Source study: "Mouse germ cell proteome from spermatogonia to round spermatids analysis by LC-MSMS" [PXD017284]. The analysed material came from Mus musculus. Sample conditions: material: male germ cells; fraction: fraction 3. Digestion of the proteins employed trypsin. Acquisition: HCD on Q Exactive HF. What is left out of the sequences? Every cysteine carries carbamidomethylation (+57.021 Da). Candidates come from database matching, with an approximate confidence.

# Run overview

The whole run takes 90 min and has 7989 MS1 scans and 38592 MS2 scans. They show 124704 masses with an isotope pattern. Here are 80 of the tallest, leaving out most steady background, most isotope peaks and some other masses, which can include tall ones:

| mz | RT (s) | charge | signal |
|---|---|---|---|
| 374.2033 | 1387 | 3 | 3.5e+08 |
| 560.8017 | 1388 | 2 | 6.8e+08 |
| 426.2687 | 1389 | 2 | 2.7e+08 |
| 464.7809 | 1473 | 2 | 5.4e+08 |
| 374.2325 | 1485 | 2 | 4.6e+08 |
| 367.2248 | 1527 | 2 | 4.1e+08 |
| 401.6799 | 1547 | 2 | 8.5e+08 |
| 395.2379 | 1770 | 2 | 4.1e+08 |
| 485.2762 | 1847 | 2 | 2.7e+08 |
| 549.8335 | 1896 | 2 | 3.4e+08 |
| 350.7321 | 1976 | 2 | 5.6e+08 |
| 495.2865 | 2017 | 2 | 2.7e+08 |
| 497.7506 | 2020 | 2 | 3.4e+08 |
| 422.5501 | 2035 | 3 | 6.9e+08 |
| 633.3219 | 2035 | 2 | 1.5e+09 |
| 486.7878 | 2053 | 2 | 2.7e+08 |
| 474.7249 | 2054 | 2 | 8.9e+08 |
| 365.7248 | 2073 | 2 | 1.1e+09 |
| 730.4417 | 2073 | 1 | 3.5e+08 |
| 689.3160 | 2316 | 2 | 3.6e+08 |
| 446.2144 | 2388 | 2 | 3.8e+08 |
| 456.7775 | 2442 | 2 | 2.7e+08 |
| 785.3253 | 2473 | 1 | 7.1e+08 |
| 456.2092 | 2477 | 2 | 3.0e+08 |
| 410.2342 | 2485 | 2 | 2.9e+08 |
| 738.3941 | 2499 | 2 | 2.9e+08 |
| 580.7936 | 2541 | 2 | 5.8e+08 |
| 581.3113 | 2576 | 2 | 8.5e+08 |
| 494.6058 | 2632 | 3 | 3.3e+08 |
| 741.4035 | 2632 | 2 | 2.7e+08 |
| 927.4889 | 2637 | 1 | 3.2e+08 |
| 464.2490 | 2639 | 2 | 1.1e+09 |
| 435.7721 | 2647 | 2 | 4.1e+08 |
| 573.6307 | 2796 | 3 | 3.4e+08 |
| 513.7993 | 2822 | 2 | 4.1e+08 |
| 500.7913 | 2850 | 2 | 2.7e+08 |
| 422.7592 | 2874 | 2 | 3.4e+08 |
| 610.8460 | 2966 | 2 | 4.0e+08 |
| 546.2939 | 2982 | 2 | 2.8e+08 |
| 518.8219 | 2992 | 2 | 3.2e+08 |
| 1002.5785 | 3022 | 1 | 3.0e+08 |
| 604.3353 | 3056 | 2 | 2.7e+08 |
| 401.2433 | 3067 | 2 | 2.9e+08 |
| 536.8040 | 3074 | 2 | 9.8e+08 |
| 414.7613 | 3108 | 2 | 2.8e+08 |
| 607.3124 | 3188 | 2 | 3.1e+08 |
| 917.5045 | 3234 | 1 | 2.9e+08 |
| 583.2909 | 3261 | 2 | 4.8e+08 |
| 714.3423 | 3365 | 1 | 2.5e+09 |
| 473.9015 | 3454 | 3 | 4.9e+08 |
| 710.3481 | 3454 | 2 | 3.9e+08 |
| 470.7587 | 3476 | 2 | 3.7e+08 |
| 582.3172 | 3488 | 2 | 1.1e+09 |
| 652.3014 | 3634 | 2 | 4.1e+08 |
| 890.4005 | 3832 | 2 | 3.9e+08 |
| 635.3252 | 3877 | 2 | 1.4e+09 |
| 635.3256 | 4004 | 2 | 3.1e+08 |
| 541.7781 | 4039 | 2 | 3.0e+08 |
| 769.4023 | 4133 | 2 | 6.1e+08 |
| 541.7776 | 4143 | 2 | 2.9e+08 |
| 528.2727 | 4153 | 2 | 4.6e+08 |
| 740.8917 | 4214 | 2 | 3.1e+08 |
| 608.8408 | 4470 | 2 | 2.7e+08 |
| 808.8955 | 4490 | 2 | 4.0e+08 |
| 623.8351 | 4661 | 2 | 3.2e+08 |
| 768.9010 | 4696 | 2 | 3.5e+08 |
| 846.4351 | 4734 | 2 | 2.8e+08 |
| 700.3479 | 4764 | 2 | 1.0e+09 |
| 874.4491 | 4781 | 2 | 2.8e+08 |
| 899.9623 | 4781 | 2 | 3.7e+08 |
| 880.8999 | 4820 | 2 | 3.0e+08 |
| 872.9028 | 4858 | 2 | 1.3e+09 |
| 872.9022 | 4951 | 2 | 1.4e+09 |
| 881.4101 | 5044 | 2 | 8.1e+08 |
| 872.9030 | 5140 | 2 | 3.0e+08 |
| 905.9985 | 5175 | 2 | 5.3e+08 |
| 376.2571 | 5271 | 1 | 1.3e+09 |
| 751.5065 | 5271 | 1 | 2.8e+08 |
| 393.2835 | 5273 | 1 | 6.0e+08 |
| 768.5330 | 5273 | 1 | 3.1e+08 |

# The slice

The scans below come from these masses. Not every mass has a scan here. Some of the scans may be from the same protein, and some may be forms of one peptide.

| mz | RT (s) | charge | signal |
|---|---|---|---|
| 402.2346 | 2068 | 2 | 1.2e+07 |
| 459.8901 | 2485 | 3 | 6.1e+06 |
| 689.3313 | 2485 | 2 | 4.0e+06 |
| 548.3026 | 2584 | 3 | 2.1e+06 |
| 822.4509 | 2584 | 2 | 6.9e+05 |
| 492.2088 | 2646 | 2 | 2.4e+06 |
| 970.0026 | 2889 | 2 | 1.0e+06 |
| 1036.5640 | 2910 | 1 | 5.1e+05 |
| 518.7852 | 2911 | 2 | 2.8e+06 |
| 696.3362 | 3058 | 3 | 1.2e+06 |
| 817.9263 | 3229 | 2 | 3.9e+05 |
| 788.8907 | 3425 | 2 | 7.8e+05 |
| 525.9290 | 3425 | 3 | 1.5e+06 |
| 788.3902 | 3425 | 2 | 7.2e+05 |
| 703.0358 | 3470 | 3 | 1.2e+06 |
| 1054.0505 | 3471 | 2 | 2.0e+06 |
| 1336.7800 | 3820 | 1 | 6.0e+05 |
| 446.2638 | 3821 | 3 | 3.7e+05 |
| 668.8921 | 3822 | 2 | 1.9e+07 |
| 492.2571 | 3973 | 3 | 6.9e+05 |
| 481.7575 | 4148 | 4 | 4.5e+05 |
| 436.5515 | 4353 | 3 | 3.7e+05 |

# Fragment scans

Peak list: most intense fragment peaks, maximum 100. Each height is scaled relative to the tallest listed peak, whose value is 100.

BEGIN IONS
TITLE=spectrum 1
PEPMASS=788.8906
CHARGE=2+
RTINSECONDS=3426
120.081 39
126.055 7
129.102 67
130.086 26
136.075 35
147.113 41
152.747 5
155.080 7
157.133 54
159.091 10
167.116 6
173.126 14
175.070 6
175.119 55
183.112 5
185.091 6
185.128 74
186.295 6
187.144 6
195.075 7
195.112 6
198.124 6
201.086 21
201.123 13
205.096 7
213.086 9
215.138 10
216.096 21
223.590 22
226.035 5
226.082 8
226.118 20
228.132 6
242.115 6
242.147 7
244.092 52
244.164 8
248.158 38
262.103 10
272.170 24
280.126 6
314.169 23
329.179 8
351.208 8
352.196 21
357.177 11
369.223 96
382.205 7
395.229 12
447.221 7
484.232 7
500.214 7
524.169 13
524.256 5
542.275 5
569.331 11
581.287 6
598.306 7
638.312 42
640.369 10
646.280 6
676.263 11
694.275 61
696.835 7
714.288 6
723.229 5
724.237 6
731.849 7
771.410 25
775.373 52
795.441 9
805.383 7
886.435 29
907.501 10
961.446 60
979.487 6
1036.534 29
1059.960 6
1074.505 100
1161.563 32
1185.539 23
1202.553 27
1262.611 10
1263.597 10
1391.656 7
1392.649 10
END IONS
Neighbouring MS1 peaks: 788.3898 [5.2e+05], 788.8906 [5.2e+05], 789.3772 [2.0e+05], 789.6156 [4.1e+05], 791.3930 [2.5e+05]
Peak labels: {"120.081": "immonium F", "129.102": "y1-H2O", "130.086": "y1-NH3", "147.113": "y1", "157.133": "a2", "159.091": "immonium W", "167.116": "b2-H2O", "185.128": "b2", "248.158": "y2", "314.169": "b3", "395.229": "y3", "484.232": "b5-H2O", "524.256": "int. SLWH", "581.287": "y9++", "638.312": "y5", "731.849": "y12++", "775.373": "y6", "961.446": "y7", "1161.563": "y9", "1262.611": "y10", "1391.656": "y11", "1392.649": "y11 13C"}
Leading candidate: LAETSLWHNEFTK isolated at M+1
Certainty: confident, 99%
Protein: GRIP and coiled-coil domain-containing protein 2 (Gcc2, Q8CHG3)

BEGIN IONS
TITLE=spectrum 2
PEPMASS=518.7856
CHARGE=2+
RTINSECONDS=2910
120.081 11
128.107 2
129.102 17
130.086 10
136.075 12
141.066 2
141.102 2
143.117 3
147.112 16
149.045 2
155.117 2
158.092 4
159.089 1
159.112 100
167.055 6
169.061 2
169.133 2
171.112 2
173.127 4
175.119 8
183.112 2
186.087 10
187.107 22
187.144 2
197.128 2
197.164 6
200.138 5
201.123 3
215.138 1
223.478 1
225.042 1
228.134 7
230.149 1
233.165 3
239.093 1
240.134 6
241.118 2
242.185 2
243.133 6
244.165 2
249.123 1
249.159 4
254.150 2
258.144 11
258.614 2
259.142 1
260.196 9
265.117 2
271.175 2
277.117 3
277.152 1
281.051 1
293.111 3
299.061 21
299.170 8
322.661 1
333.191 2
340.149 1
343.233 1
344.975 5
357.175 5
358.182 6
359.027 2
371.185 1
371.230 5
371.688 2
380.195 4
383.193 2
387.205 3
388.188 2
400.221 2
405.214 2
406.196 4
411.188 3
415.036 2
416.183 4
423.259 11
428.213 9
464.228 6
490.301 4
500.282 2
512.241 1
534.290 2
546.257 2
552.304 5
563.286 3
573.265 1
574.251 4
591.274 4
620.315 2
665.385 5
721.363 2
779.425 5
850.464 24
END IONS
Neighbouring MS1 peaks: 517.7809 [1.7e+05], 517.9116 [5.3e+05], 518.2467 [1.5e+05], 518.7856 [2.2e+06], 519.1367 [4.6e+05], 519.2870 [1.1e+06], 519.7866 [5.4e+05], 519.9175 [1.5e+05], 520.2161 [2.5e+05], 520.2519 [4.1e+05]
Peak labels: {"129.102": "y1-H2O", "130.086": "y1-NH3", "136.075": "immonium Y", "143.117": "int. VA-CO", "147.112": "y1", "158.092": "int. AN-CO", "159.112": "a2", "171.112": "int. VA", "186.087": "int. AN", "187.107": "b2", "200.138": "int. NL-CO", "215.138": "int. LE-CO", "228.134": "int. NL", "230.149": "a3", "240.134": "b3-H2O", "242.185": "y2-H2O", "243.133": "int. LE", "249.159": "int. YL-CO", "258.144": "b3", "260.196": "y2", "265.117": "int. EY-CO", "277.152": "int. YL", "293.111": "int. EY", "299.170": "int. ANL", "357.175": "int. NLE", "388.188": "int. LEY-H2O", "406.196": "int. LEY", "423.259": "y3", "428.213": "int. ANLE", "534.290": "y4-H2O", "552.304": "y4", "665.385": "y5", "779.425": "y6", "850.464": "y7"}
Leading candidate: SVANLEYLK
Certainty: confident, 99%
Protein: GRIP and coiled-coil domain-containing protein 2 (Gcc2, Q8CHG3)

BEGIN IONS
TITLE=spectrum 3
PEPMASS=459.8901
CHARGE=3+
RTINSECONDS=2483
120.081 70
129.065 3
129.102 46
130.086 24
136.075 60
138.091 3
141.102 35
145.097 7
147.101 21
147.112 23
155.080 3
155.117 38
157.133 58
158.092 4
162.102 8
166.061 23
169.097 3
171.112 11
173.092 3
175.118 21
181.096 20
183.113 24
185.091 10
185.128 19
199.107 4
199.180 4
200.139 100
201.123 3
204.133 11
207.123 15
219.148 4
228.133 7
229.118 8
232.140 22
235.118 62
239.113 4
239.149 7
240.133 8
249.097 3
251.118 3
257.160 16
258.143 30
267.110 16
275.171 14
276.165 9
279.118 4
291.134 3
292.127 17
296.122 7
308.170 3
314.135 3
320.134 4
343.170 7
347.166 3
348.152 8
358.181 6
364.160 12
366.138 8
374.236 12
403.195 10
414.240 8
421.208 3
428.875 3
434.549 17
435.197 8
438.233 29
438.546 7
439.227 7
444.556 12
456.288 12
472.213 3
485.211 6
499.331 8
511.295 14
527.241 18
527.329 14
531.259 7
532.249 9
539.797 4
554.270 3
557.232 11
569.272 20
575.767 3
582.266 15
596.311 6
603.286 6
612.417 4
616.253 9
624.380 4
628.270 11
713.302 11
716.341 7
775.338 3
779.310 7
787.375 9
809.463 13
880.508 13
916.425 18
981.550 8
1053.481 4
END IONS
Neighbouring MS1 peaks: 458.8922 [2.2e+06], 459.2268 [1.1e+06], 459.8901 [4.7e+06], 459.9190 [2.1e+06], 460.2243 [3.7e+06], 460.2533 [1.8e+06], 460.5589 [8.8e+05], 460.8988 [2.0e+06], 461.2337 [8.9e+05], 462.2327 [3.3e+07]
Peak labels: {"120.081": "immonium F", "129.102": "y1-H2O", "130.086": "y1-NH3", "136.075": "immonium Y", "138.091": "y2++", "147.112": "y1", "200.139": "a2", "228.133": "b2", "257.160": "y2-H2O", "258.143": "y2-NH3", "275.171": "y2", "348.152": "int. EAF", "364.160": "int. PHE", "421.208": "y3-NH3", "435.197": "int. PHEA", "438.233": "y3", "485.211": "int. HEAF", "527.241": "y8++", "569.272": "y4", "575.767": "y9++", "582.266": "int. PHEAF", "713.302": "int. PHEAFM", "716.341": "y5", "787.375": "y6", "916.425": "y7", "1053.481": "y8"}
Leading candidate: NIPHEAFMYQK
Certainty: confident, 99%
Protein: 4'-phosphopantetheine phosphatase (Pank4, Q80YV4)
Probably co-isolated: ALDPTAGQLHGLGK, 3+, precursor 459.92. Ions: b2 185.128, y2 204.133, y4 374.236, y5 511.295, y6 624.380, y8 809.463, y10 981.550

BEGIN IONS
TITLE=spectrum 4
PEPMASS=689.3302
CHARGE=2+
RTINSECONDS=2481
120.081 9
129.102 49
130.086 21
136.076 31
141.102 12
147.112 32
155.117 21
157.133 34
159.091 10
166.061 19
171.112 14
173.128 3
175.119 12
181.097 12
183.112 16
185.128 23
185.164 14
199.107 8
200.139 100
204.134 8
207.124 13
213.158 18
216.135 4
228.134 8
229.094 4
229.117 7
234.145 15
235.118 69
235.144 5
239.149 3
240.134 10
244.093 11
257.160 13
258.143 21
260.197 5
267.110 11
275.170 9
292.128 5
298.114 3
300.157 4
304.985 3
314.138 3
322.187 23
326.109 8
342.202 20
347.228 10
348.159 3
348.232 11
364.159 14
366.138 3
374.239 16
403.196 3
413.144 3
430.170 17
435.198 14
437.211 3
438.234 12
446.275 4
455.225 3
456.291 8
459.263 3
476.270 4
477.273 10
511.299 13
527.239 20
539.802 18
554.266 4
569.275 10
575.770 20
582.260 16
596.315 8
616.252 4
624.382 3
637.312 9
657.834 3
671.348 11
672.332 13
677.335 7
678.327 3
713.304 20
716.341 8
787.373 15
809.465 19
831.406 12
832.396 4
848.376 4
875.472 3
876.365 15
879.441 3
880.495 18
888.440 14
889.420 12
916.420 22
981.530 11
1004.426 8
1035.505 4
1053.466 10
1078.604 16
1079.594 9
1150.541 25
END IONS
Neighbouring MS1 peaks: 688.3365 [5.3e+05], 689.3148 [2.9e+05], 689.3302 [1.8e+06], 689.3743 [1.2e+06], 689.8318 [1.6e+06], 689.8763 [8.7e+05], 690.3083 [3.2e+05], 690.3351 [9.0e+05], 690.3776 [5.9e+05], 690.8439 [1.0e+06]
The same neutral mass as scan 3, in a different charge state and at about the same time. Shared peaks include scan 3's y3, y4, y5, y6, y7, y8, y8++ and y9++.
Peak labels: {"120.081": "immonium F", "129.102": "y1-H2O", "130.086": "y1-NH3", "136.076": "immonium Y", "147.112": "y1", "200.139": "a2", "228.134": "b2", "257.160": "y2-H2O", "258.143": "y2-NH3", "275.170": "y2", "364.159": "int. PHE", "435.198": "int. PHEA", "438.234": "y3", "527.239": "y8++", "569.275": "y4", "575.770": "y9++", "713.304": "int. PHEAFM", "716.341": "y5", "787.373": "y6", "916.420": "y7", "1053.466": "y8", "1150.541": "y9"}
Leading candidate: NIPHEAFMYQK
Certainty: confident, 99%
Protein: 4'-phosphopantetheine phosphatase (Pank4, Q80YV4)

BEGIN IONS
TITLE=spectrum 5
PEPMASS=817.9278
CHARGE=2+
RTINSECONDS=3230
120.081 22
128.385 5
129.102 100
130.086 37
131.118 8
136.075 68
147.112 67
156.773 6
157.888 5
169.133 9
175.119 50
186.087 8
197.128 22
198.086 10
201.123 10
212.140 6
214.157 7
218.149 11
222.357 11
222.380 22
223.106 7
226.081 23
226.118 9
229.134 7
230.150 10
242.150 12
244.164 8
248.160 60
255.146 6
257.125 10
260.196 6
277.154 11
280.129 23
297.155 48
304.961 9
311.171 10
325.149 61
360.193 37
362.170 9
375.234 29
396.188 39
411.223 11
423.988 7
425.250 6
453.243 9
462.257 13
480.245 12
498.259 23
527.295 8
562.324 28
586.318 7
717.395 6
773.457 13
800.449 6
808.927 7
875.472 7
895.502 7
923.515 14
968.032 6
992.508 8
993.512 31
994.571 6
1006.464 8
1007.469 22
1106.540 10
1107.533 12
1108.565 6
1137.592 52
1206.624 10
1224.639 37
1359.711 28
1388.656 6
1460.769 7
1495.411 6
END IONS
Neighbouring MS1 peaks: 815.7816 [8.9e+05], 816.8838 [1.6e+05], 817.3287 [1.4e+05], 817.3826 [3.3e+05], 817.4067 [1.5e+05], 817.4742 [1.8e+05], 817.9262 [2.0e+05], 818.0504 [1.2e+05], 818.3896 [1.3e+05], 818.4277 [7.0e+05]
Peak labels: {"129.102": "y1-H2O", "130.086": "y1-NH3", "136.075": "immonium Y", "147.112": "y1", "214.157": "a2", "230.150": "y2-H2O", "242.150": "b2", "248.160": "y2", "411.223": "y3", "462.257": "b7++", "480.245": "y4-H2O", "498.259": "y4", "527.295": "b4", "808.927": "parent-H2O++", "923.515": "b7", "993.512": "y8-H2O", "1108.565": "y9", "1137.592": "b9", "1206.624": "b10-H2O", "1224.639": "b10"}
Leading candidate: LQERPWLVDSYTK
Certainty: confident, 99%
Protein: 4'-phosphopantetheine phosphatase (Pank4, Q80YV4)

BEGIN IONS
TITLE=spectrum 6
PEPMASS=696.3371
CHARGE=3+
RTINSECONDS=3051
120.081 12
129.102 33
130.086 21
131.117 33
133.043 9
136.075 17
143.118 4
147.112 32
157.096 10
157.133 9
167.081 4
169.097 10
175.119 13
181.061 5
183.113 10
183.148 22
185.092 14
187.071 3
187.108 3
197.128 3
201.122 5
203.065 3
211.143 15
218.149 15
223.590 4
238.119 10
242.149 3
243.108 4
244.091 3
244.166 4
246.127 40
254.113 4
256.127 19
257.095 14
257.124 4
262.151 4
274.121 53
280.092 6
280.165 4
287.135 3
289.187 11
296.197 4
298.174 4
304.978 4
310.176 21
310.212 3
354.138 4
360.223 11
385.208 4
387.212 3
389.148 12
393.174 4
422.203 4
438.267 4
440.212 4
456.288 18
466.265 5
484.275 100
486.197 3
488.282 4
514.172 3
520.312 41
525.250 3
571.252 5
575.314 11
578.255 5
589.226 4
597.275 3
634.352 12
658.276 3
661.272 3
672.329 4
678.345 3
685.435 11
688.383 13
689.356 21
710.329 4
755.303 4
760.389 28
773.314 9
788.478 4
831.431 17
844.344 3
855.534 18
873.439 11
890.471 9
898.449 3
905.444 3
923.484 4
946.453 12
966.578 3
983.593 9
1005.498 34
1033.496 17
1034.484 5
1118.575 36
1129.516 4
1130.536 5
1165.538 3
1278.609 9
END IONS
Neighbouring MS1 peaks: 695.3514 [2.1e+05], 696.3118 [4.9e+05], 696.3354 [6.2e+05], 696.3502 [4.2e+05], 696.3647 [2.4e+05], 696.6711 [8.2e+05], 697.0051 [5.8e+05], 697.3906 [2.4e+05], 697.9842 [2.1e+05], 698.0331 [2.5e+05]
Peak labels: {"129.102": "y1-H2O", "130.086": "y1-NH3", "147.112": "y1", "169.097": "b2-H2O", "187.108": "b2", "201.122": "y2-NH3", "218.149": "y2", "256.127": "b3-H2O", "257.124": "int. AAN", "280.165": "int. SPL-H2O", "287.135": "int. SQA", "289.187": "y3", "298.174": "int. SPL", "360.223": "y4", "385.208": "int. SSPL", "440.212": "int. PSPSA", "466.265": "b5-H2O", "484.275": "b5", "488.282": "y5", "571.252": "int. PSPSAM", "575.314": "y6", "589.226": "int. PSAMSD", "672.329": "y7-NH3", "689.356": "y7", "710.329": "y15++", "760.389": "y8", "831.431": "y9", "923.484": "b10", "946.453": "y10", "1033.496": "y11"}
Leading candidate: VSSPLPSPSAMSDAANSQAAAK
Certainty: confident, 99%
Protein: Transcriptional repressor p66-beta (Gatad2b, Q8VHR5)

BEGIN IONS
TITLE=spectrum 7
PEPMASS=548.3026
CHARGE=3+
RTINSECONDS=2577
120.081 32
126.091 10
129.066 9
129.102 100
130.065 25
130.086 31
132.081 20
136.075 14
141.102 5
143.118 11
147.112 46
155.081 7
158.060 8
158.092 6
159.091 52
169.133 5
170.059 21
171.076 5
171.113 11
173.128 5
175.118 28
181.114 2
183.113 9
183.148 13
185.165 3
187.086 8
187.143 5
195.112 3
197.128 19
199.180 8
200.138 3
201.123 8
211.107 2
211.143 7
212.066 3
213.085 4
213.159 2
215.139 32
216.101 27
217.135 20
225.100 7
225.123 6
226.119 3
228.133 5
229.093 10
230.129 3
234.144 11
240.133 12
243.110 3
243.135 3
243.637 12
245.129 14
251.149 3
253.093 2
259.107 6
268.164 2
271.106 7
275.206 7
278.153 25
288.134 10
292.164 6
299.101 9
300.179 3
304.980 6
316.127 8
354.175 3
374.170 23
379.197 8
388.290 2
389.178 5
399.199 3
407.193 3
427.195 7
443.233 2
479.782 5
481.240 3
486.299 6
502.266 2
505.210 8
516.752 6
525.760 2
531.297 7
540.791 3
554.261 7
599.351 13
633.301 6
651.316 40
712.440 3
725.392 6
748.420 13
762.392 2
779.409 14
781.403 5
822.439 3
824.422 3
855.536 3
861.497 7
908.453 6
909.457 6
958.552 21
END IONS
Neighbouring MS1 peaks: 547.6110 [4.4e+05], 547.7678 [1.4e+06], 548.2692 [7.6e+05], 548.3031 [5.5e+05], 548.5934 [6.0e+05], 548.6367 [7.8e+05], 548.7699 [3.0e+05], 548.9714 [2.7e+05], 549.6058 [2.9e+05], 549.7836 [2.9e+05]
Peak labels: {"129.102": "y1-H2O", "130.086": "y1-NH3", "147.112": "y1", "215.139": "a2", "225.123": "b2-H2O", "243.135": "b2", "275.206": "y2", "388.290": "y3", "479.782": "y9++", "748.420": "y7", "861.497": "y8", "958.552": "y9"}
Leading candidate: EIINNTPLGSSELKK
Certainty: confident, 99%
Protein: IQ calmodulin-binding motif-containing protein 1 (Iqcb1, Q8BP00)

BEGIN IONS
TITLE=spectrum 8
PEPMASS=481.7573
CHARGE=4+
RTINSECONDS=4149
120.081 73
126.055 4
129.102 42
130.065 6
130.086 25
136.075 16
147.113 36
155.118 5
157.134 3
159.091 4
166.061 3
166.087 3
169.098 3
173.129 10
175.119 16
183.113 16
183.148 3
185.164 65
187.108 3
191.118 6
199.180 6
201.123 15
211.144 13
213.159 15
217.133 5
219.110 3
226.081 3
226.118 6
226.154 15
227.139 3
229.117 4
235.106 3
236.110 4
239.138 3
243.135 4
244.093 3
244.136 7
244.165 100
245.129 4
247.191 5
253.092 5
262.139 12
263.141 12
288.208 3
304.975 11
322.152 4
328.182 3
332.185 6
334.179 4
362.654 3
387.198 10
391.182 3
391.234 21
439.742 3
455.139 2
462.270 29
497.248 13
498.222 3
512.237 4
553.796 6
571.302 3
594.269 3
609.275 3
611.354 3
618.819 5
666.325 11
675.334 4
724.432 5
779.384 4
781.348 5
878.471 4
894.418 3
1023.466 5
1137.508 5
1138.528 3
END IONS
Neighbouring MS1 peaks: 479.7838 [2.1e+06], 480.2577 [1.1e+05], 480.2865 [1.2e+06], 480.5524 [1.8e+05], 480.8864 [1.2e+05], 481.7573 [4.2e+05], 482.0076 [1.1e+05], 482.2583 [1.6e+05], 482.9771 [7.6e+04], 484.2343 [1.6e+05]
Peak labels: {"120.081": "immonium F", "129.102": "y1-H2O", "130.086": "y1-NH3", "147.113": "y1", "185.164": "a2", "191.118": "int. AF-CO", "201.123": "int. ID-CO", "213.159": "b2", "217.133": "int. FP-CO", "219.110": "int. AF", "226.081": "int. EN-H2O", "226.154": "y2-H2O", "227.139": "y2-NH3", "229.117": "int. ID", "243.135": "int. LE", "244.093": "int. EN", "244.165": "y2", "245.129": "int. FP", "253.092": "int. HN(deam)", "328.182": "b3", "391.234": "y3", "439.742": "b8++", "462.270": "y4", "497.248": "b9++", "553.796": "b10++", "571.302": "b5", "666.325": "b12-H2O++", "675.334": "b12++", "878.471": "b8"}
Leading candidate: VIDKDGIHN(deam)LENIAFPK
Certainty: probable, 95%
Protein: Proteasome subunit beta type-2 (Psmb2, Q9R1P3)

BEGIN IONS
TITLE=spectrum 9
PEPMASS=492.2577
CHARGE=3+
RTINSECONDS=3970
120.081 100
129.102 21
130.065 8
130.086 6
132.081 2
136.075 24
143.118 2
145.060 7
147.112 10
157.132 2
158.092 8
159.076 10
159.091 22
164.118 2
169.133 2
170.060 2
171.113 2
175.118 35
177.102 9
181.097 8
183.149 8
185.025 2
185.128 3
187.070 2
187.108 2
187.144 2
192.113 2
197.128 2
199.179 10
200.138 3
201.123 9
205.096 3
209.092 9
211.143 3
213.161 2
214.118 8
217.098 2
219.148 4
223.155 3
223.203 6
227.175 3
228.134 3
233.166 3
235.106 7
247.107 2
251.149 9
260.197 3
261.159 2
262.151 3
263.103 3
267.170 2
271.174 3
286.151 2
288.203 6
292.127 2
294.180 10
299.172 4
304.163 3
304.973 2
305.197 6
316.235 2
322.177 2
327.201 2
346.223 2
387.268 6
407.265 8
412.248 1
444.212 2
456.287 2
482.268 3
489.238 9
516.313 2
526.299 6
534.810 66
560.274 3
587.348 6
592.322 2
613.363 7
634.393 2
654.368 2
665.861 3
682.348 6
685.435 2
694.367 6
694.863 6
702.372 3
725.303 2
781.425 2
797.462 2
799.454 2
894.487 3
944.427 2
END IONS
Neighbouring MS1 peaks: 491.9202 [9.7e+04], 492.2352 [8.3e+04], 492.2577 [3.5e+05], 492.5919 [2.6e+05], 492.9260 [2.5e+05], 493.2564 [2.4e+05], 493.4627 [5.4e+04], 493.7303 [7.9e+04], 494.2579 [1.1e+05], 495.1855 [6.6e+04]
Peak labels: {"120.081": "immonium F", "145.060": "b2", "158.092": "y1-NH3", "159.076": "int. DA-CO", "175.118": "y1", "177.102": "int. GF-CO", "183.149": "int. PL-CO", "187.070": "int. DA", "205.096": "int. GF", "211.143": "int. PL", "213.161": "int. VL", "235.106": "int. FD-CO", "263.103": "int. FD", "271.174": "y2-NH3", "288.203": "y2", "292.127": "b3", "294.180": "y5++", "387.268": "y3", "482.268": "int. DPLR", "516.313": "y4", "526.299": "y9-NH3++", "534.810": "y9++", "587.348": "y5", "592.322": "y10++", "665.861": "y11++", "682.348": "int. PLRDAE", "694.367": "y12++", "694.863": "y12++ 13C", "702.372": "y6"}
Leading candidate: SGFDPLRDAEVLR
Certainty: confident, 99%
Protein: Annexin A11 (Anxa11, P97384)

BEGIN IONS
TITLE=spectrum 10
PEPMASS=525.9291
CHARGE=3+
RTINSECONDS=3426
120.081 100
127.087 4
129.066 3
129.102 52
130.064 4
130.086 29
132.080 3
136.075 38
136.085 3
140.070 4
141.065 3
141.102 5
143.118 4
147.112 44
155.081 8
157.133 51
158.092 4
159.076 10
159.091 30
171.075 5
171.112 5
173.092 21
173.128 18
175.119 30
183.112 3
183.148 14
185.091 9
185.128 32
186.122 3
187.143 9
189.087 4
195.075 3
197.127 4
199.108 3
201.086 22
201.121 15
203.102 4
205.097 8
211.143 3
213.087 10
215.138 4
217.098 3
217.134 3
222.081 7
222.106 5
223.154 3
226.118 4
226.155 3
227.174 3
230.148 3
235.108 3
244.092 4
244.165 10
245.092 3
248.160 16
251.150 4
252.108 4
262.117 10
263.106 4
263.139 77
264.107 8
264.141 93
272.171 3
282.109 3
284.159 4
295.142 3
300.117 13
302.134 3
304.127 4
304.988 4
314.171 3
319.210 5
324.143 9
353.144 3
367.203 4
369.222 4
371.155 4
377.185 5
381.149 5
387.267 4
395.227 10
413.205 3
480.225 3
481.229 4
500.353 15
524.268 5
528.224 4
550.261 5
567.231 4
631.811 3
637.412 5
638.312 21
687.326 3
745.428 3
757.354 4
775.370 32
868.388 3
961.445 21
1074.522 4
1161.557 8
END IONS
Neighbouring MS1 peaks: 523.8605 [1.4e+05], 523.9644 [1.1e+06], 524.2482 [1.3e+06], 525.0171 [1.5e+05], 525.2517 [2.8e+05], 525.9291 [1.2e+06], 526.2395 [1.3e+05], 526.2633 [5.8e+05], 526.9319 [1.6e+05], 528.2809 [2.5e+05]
Peak labels: {"120.081": "immonium F", "129.102": "y1-H2O", "130.086": "y1-NH3", "147.112": "y1", "157.133": "a2", "159.091": "immonium W", "185.128": "b2", "230.148": "y2-H2O", "248.160": "y2", "302.134": "int. AET", "314.171": "b3", "381.149": "int. HNE", "395.227": "y3", "481.229": "y7++", "524.268": "y4", "567.231": "int. WHNE", "631.811": "y10++", "638.312": "y5", "687.326": "y11-H2O++", "757.354": "y6-H2O", "775.370": "y6", "961.445": "y7", "1074.522": "y8", "1161.557": "y9"}
Leading candidate: LAETSLWHNEFTK
Certainty: confident, 99%
Protein: GRIP and coiled-coil domain-containing protein 2 (Gcc2, Q8CHG3)

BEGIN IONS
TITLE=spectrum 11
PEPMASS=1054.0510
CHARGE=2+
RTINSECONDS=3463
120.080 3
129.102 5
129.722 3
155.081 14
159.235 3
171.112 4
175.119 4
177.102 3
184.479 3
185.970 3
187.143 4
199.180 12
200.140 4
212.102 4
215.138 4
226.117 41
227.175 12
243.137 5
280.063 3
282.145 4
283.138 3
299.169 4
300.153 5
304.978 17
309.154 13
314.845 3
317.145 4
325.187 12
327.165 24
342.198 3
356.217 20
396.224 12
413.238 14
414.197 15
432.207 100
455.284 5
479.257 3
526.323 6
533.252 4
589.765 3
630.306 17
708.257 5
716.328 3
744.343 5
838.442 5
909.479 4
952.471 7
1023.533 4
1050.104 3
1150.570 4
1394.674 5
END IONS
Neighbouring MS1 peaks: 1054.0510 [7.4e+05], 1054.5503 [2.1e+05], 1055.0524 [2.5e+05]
Peak labels: {"155.081": "int. PG", "171.112": "int. VA", "199.180": "a2", "212.102": "int. NP", "226.117": "int. PQ", "227.175": "b2", "282.145": "int. EVA-H2O", "299.169": "int. QVA", "300.153": "int. EVA", "317.145": "y4-H2O", "325.187": "int. PQV", "327.165": "int. TPGA", "342.198": "int. IEV", "356.217": "b3", "396.224": "int. VAPQ", "413.238": "int. IEVA", "414.197": "y5-H2O", "432.207": "y5", "455.284": "b4", "526.323": "b5", "533.252": "y6", "630.306": "y7", "744.343": "y8"}
Leading candidate: IIEVAPQVATQNVNPTPGATS
Certainty: probable, 90%
Protein: Selenide, water dikinase 1 (Sephs1, Q8BH69)

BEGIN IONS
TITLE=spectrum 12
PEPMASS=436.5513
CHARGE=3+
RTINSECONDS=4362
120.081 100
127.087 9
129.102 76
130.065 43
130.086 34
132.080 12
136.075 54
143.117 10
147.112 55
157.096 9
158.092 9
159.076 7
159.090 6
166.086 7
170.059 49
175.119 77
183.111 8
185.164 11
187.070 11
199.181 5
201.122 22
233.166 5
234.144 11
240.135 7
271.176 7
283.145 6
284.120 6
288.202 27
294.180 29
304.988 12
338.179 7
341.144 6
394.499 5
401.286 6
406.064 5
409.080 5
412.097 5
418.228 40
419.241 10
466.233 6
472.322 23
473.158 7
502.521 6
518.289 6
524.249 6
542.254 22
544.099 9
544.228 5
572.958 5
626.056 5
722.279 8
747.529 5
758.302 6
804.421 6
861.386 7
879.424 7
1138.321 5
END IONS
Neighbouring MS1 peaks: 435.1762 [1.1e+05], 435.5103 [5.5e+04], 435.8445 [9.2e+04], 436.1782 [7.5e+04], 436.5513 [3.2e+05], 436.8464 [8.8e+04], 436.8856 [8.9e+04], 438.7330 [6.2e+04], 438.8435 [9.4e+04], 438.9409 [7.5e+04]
Peak labels: none
Leading candidate: no peptide assigned

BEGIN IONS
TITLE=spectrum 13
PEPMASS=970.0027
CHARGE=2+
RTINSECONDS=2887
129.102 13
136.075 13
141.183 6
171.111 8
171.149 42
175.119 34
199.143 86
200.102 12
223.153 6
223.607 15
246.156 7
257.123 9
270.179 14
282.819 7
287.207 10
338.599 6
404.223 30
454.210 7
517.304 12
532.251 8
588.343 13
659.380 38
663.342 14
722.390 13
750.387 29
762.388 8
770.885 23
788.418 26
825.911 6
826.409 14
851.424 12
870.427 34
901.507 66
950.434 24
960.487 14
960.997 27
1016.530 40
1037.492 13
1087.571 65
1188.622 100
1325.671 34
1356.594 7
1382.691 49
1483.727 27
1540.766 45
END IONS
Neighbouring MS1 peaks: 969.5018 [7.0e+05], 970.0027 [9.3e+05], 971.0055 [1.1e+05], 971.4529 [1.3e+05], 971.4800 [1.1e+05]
Peak labels: {"171.111": "int. VA", "171.149": "a2", "175.119": "y1", "199.143": "b2", "200.102": "int. AQ", "246.156": "y2", "257.123": "int. AQG", "270.179": "b3", "404.223": "y4", "517.304": "y5", "588.343": "y6", "659.380": "y7", "663.342": "y13++", "722.390": "a8", "750.387": "b8", "770.885": "y16++", "788.418": "y8", "825.911": "y17-H2O++", "826.409": "y17-NH3++", "851.424": "b9", "870.427": "y18++", "901.507": "y9", "960.487": "parent-H2O++", "960.997": "parent-NH3++", "1016.530": "y10", "1037.492": "b11", "1087.571": "y11", "1188.622": "y12", "1325.671": "y13", "1382.691": "y14", "1483.727": "y15", "1540.766": "y16"}
Leading candidate: VVAQGTGHTADLEAALGTAR isolated at M+1
Certainty: confident, 99%
Protein: Alanine--tRNA ligase, mitochondrial (Aars2, Q14CH7)

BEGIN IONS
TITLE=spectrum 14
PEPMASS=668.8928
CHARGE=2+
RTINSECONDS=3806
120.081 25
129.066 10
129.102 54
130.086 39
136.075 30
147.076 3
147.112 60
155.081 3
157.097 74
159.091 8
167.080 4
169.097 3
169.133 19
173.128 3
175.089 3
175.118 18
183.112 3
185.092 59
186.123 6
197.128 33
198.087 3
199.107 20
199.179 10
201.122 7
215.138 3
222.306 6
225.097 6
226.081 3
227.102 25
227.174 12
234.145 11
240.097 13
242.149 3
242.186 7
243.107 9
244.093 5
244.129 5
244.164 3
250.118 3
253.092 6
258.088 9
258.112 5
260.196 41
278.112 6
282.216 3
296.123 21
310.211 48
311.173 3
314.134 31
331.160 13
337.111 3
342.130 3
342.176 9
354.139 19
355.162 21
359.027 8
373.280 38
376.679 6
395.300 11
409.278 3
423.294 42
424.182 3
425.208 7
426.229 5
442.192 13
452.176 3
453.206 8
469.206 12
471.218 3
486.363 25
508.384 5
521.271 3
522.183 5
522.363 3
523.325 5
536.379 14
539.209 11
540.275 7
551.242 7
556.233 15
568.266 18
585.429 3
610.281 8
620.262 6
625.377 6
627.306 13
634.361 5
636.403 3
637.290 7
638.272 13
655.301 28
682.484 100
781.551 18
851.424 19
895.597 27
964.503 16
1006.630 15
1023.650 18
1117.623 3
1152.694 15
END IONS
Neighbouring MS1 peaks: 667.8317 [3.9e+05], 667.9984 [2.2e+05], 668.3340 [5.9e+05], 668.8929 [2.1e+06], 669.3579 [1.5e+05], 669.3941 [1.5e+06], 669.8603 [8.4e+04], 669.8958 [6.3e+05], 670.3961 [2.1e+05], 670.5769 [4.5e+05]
Peak labels: {"129.102": "y1-H2O", "130.086": "y1-NH3", "147.112": "y1", "157.097": "a2", "167.080": "b2-H2O", "169.133": "int. VP-CO", "185.092": "b2", "197.128": "int. VP", "199.107": "int. PE-CO", "199.179": "int. IL-CO", "227.102": "int. PE", "227.174": "int. IL", "242.186": "y2-H2O", "243.107": "int. QN", "260.196": "y2", "296.123": "b3-H2O", "310.211": "int. PVI", "311.173": "int. NVP", "314.134": "b3", "342.176": "int. QNV", "355.162": "int. PEQ", "373.280": "y3", "409.278": "int. VPVI", "423.294": "int. PVIL", "424.182": "b4-H2O", "442.192": "b4", "469.206": "int. PEQN", "471.218": "int. EQNV", "486.363": "y4", "536.379": "int. PVILL", "539.209": "b5-NH3", "556.233": "b5", "585.429": "y5", "625.377": "y11++", "627.306": "a6", "637.290": "b6-H2O", "638.272": "b6-NH3", "655.301": "b6", "682.484": "y6", "781.551": "y7", "851.424": "b8", "895.597": "y8", "964.503": "b9", "1006.630": "y9-NH3", "1023.650": "y9", "1152.694": "y10"}
Leading candidate: SPEQNVPVILLK
Certainty: confident, 99%
Protein: IQ calmodulin-binding motif-containing protein 1 (Iqcb1, Q8BP00)

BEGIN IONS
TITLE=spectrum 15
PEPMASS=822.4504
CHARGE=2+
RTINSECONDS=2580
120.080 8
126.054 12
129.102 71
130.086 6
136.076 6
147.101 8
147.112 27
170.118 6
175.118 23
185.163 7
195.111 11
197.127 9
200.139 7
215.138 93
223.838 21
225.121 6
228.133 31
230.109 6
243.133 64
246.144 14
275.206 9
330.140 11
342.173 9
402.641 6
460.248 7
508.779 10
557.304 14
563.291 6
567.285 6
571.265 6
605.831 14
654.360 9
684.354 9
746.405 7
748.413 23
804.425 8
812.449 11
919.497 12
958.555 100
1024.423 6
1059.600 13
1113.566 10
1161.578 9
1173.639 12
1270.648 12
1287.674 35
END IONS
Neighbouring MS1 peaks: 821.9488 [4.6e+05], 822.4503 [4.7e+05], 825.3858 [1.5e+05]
Peak labels: {"129.102": "y1-H2O", "130.086": "y1-NH3", "147.112": "y1", "200.139": "int. IN-CO", "215.138": "a2", "225.121": "b2-H2O", "228.133": "int. IN", "243.133": "b2", "275.206": "y2", "330.140": "int. NNT", "342.173": "int. INN", "748.413": "y7", "958.555": "y9", "1059.600": "y10", "1173.639": "y11", "1270.648": "y12-NH3", "1287.674": "y12"}
Leading candidate: EIINNTPLGSSELKK isolated at M+1
Certainty: confident, 99%
Protein: IQ calmodulin-binding motif-containing protein 1 (Iqcb1, Q8BP00)

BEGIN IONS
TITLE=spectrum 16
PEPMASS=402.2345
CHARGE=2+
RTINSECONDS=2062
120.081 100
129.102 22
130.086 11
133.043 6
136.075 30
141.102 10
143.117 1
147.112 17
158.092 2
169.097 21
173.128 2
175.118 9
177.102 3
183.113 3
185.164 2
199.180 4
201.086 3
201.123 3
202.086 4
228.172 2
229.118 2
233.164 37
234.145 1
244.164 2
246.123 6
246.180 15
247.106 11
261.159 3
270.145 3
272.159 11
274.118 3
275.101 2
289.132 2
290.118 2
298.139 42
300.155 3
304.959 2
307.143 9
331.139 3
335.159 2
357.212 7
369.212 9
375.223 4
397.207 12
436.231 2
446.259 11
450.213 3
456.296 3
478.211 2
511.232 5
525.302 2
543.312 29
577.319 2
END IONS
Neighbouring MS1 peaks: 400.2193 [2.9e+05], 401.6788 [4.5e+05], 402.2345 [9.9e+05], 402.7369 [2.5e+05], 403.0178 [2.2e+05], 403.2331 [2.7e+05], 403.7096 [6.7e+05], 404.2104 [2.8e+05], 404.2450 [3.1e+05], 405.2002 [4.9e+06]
Peak labels: {"120.081": "immonium F", "129.102": "y1-H2O", "130.086": "y1-NH3", "141.102": "int. PA-CO", "147.112": "y1", "169.097": "int. PA", "201.086": "int. AE", "201.123": "int. EV-CO", "228.172": "y2-H2O", "229.118": "int. EV", "233.164": "a2", "246.180": "y2", "261.159": "b2", "272.159": "y5++", "298.139": "int. PAE", "300.155": "int. AEV", "357.212": "y3-H2O", "375.223": "y3", "397.207": "int. PAEV", "446.259": "y4", "525.302": "y5-H2O", "543.312": "y5"}
Leading candidate: FLPAEVK
Certainty: confident, 99%
Protein: Protein Wiz (Wiz, O88286) (or a close relative)

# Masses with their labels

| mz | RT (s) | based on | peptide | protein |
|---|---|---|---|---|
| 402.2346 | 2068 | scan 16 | FLPAEVK | Wiz (or a close relative) |
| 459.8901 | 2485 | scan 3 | NIPHEAFMYQK | Pank4 |
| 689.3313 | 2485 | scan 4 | NIPHEAFMYQK | Pank4 |
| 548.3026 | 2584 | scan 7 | EIINNTPLGSSELKK | Iqcb1 |
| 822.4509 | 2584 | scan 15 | EIINNTPLGSSELKK isolated at M+1 | Iqcb1 |
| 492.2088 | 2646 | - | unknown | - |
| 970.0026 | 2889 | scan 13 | VVAQGTGHTADLEAALGTAR isolated at M+1 | Aars2 |
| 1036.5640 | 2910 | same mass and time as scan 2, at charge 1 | SVANLEYLK | Gcc2 |
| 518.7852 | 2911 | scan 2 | SVANLEYLK | Gcc2 |
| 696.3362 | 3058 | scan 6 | VSSPLPSPSAMSDAANSQAAAK | Gatad2b |
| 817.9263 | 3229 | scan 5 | LQERPWLVDSYTK | Pank4 |
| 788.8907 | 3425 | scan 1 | LAETSLWHNEFTK isolated at M+1 | Gcc2 |
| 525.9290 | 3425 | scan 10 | LAETSLWHNEFTK | Gcc2 |
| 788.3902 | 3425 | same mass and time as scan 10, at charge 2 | LAETSLWHNEFTK | Gcc2 |
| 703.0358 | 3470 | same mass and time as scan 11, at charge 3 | IIEVAPQVATQNVNPTPGATS | Sephs1 |
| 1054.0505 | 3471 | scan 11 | IIEVAPQVATQNVNPTPGATS | Sephs1 |
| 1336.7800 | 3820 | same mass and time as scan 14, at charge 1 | SPEQNVPVILLK | Iqcb1 |
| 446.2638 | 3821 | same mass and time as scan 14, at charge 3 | SPEQNVPVILLK | Iqcb1 |
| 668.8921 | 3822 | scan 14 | SPEQNVPVILLK | Iqcb1 |
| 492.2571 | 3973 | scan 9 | SGFDPLRDAEVLR | Anxa11 |
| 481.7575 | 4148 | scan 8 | VIDKDGIHN(deam)LENIAFPK | Psmb2 |
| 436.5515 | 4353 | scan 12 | unknown | - |

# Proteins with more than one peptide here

- Scans 1, 2 and 10: 2 peptides of GRIP and coiled-coil domain-containing protein 2 (Gcc2, Q8CHG3). These scans cover residues 1542-1554 and 1608-1616 of its 1680 residues.
- Scans 3, 4 and 5: 2 peptides of 4'-phosphopantetheine phosphatase (Pank4, Q80YV4). These scans cover residues 161-171 and 593-605 of its 820 residues.
- Scans 7, 14 and 15: 2 peptides of IQ calmodulin-binding motif-containing protein 1 (Iqcb1, Q8BP00). These scans cover residues 20-31 and 34-48 of its 598 residues.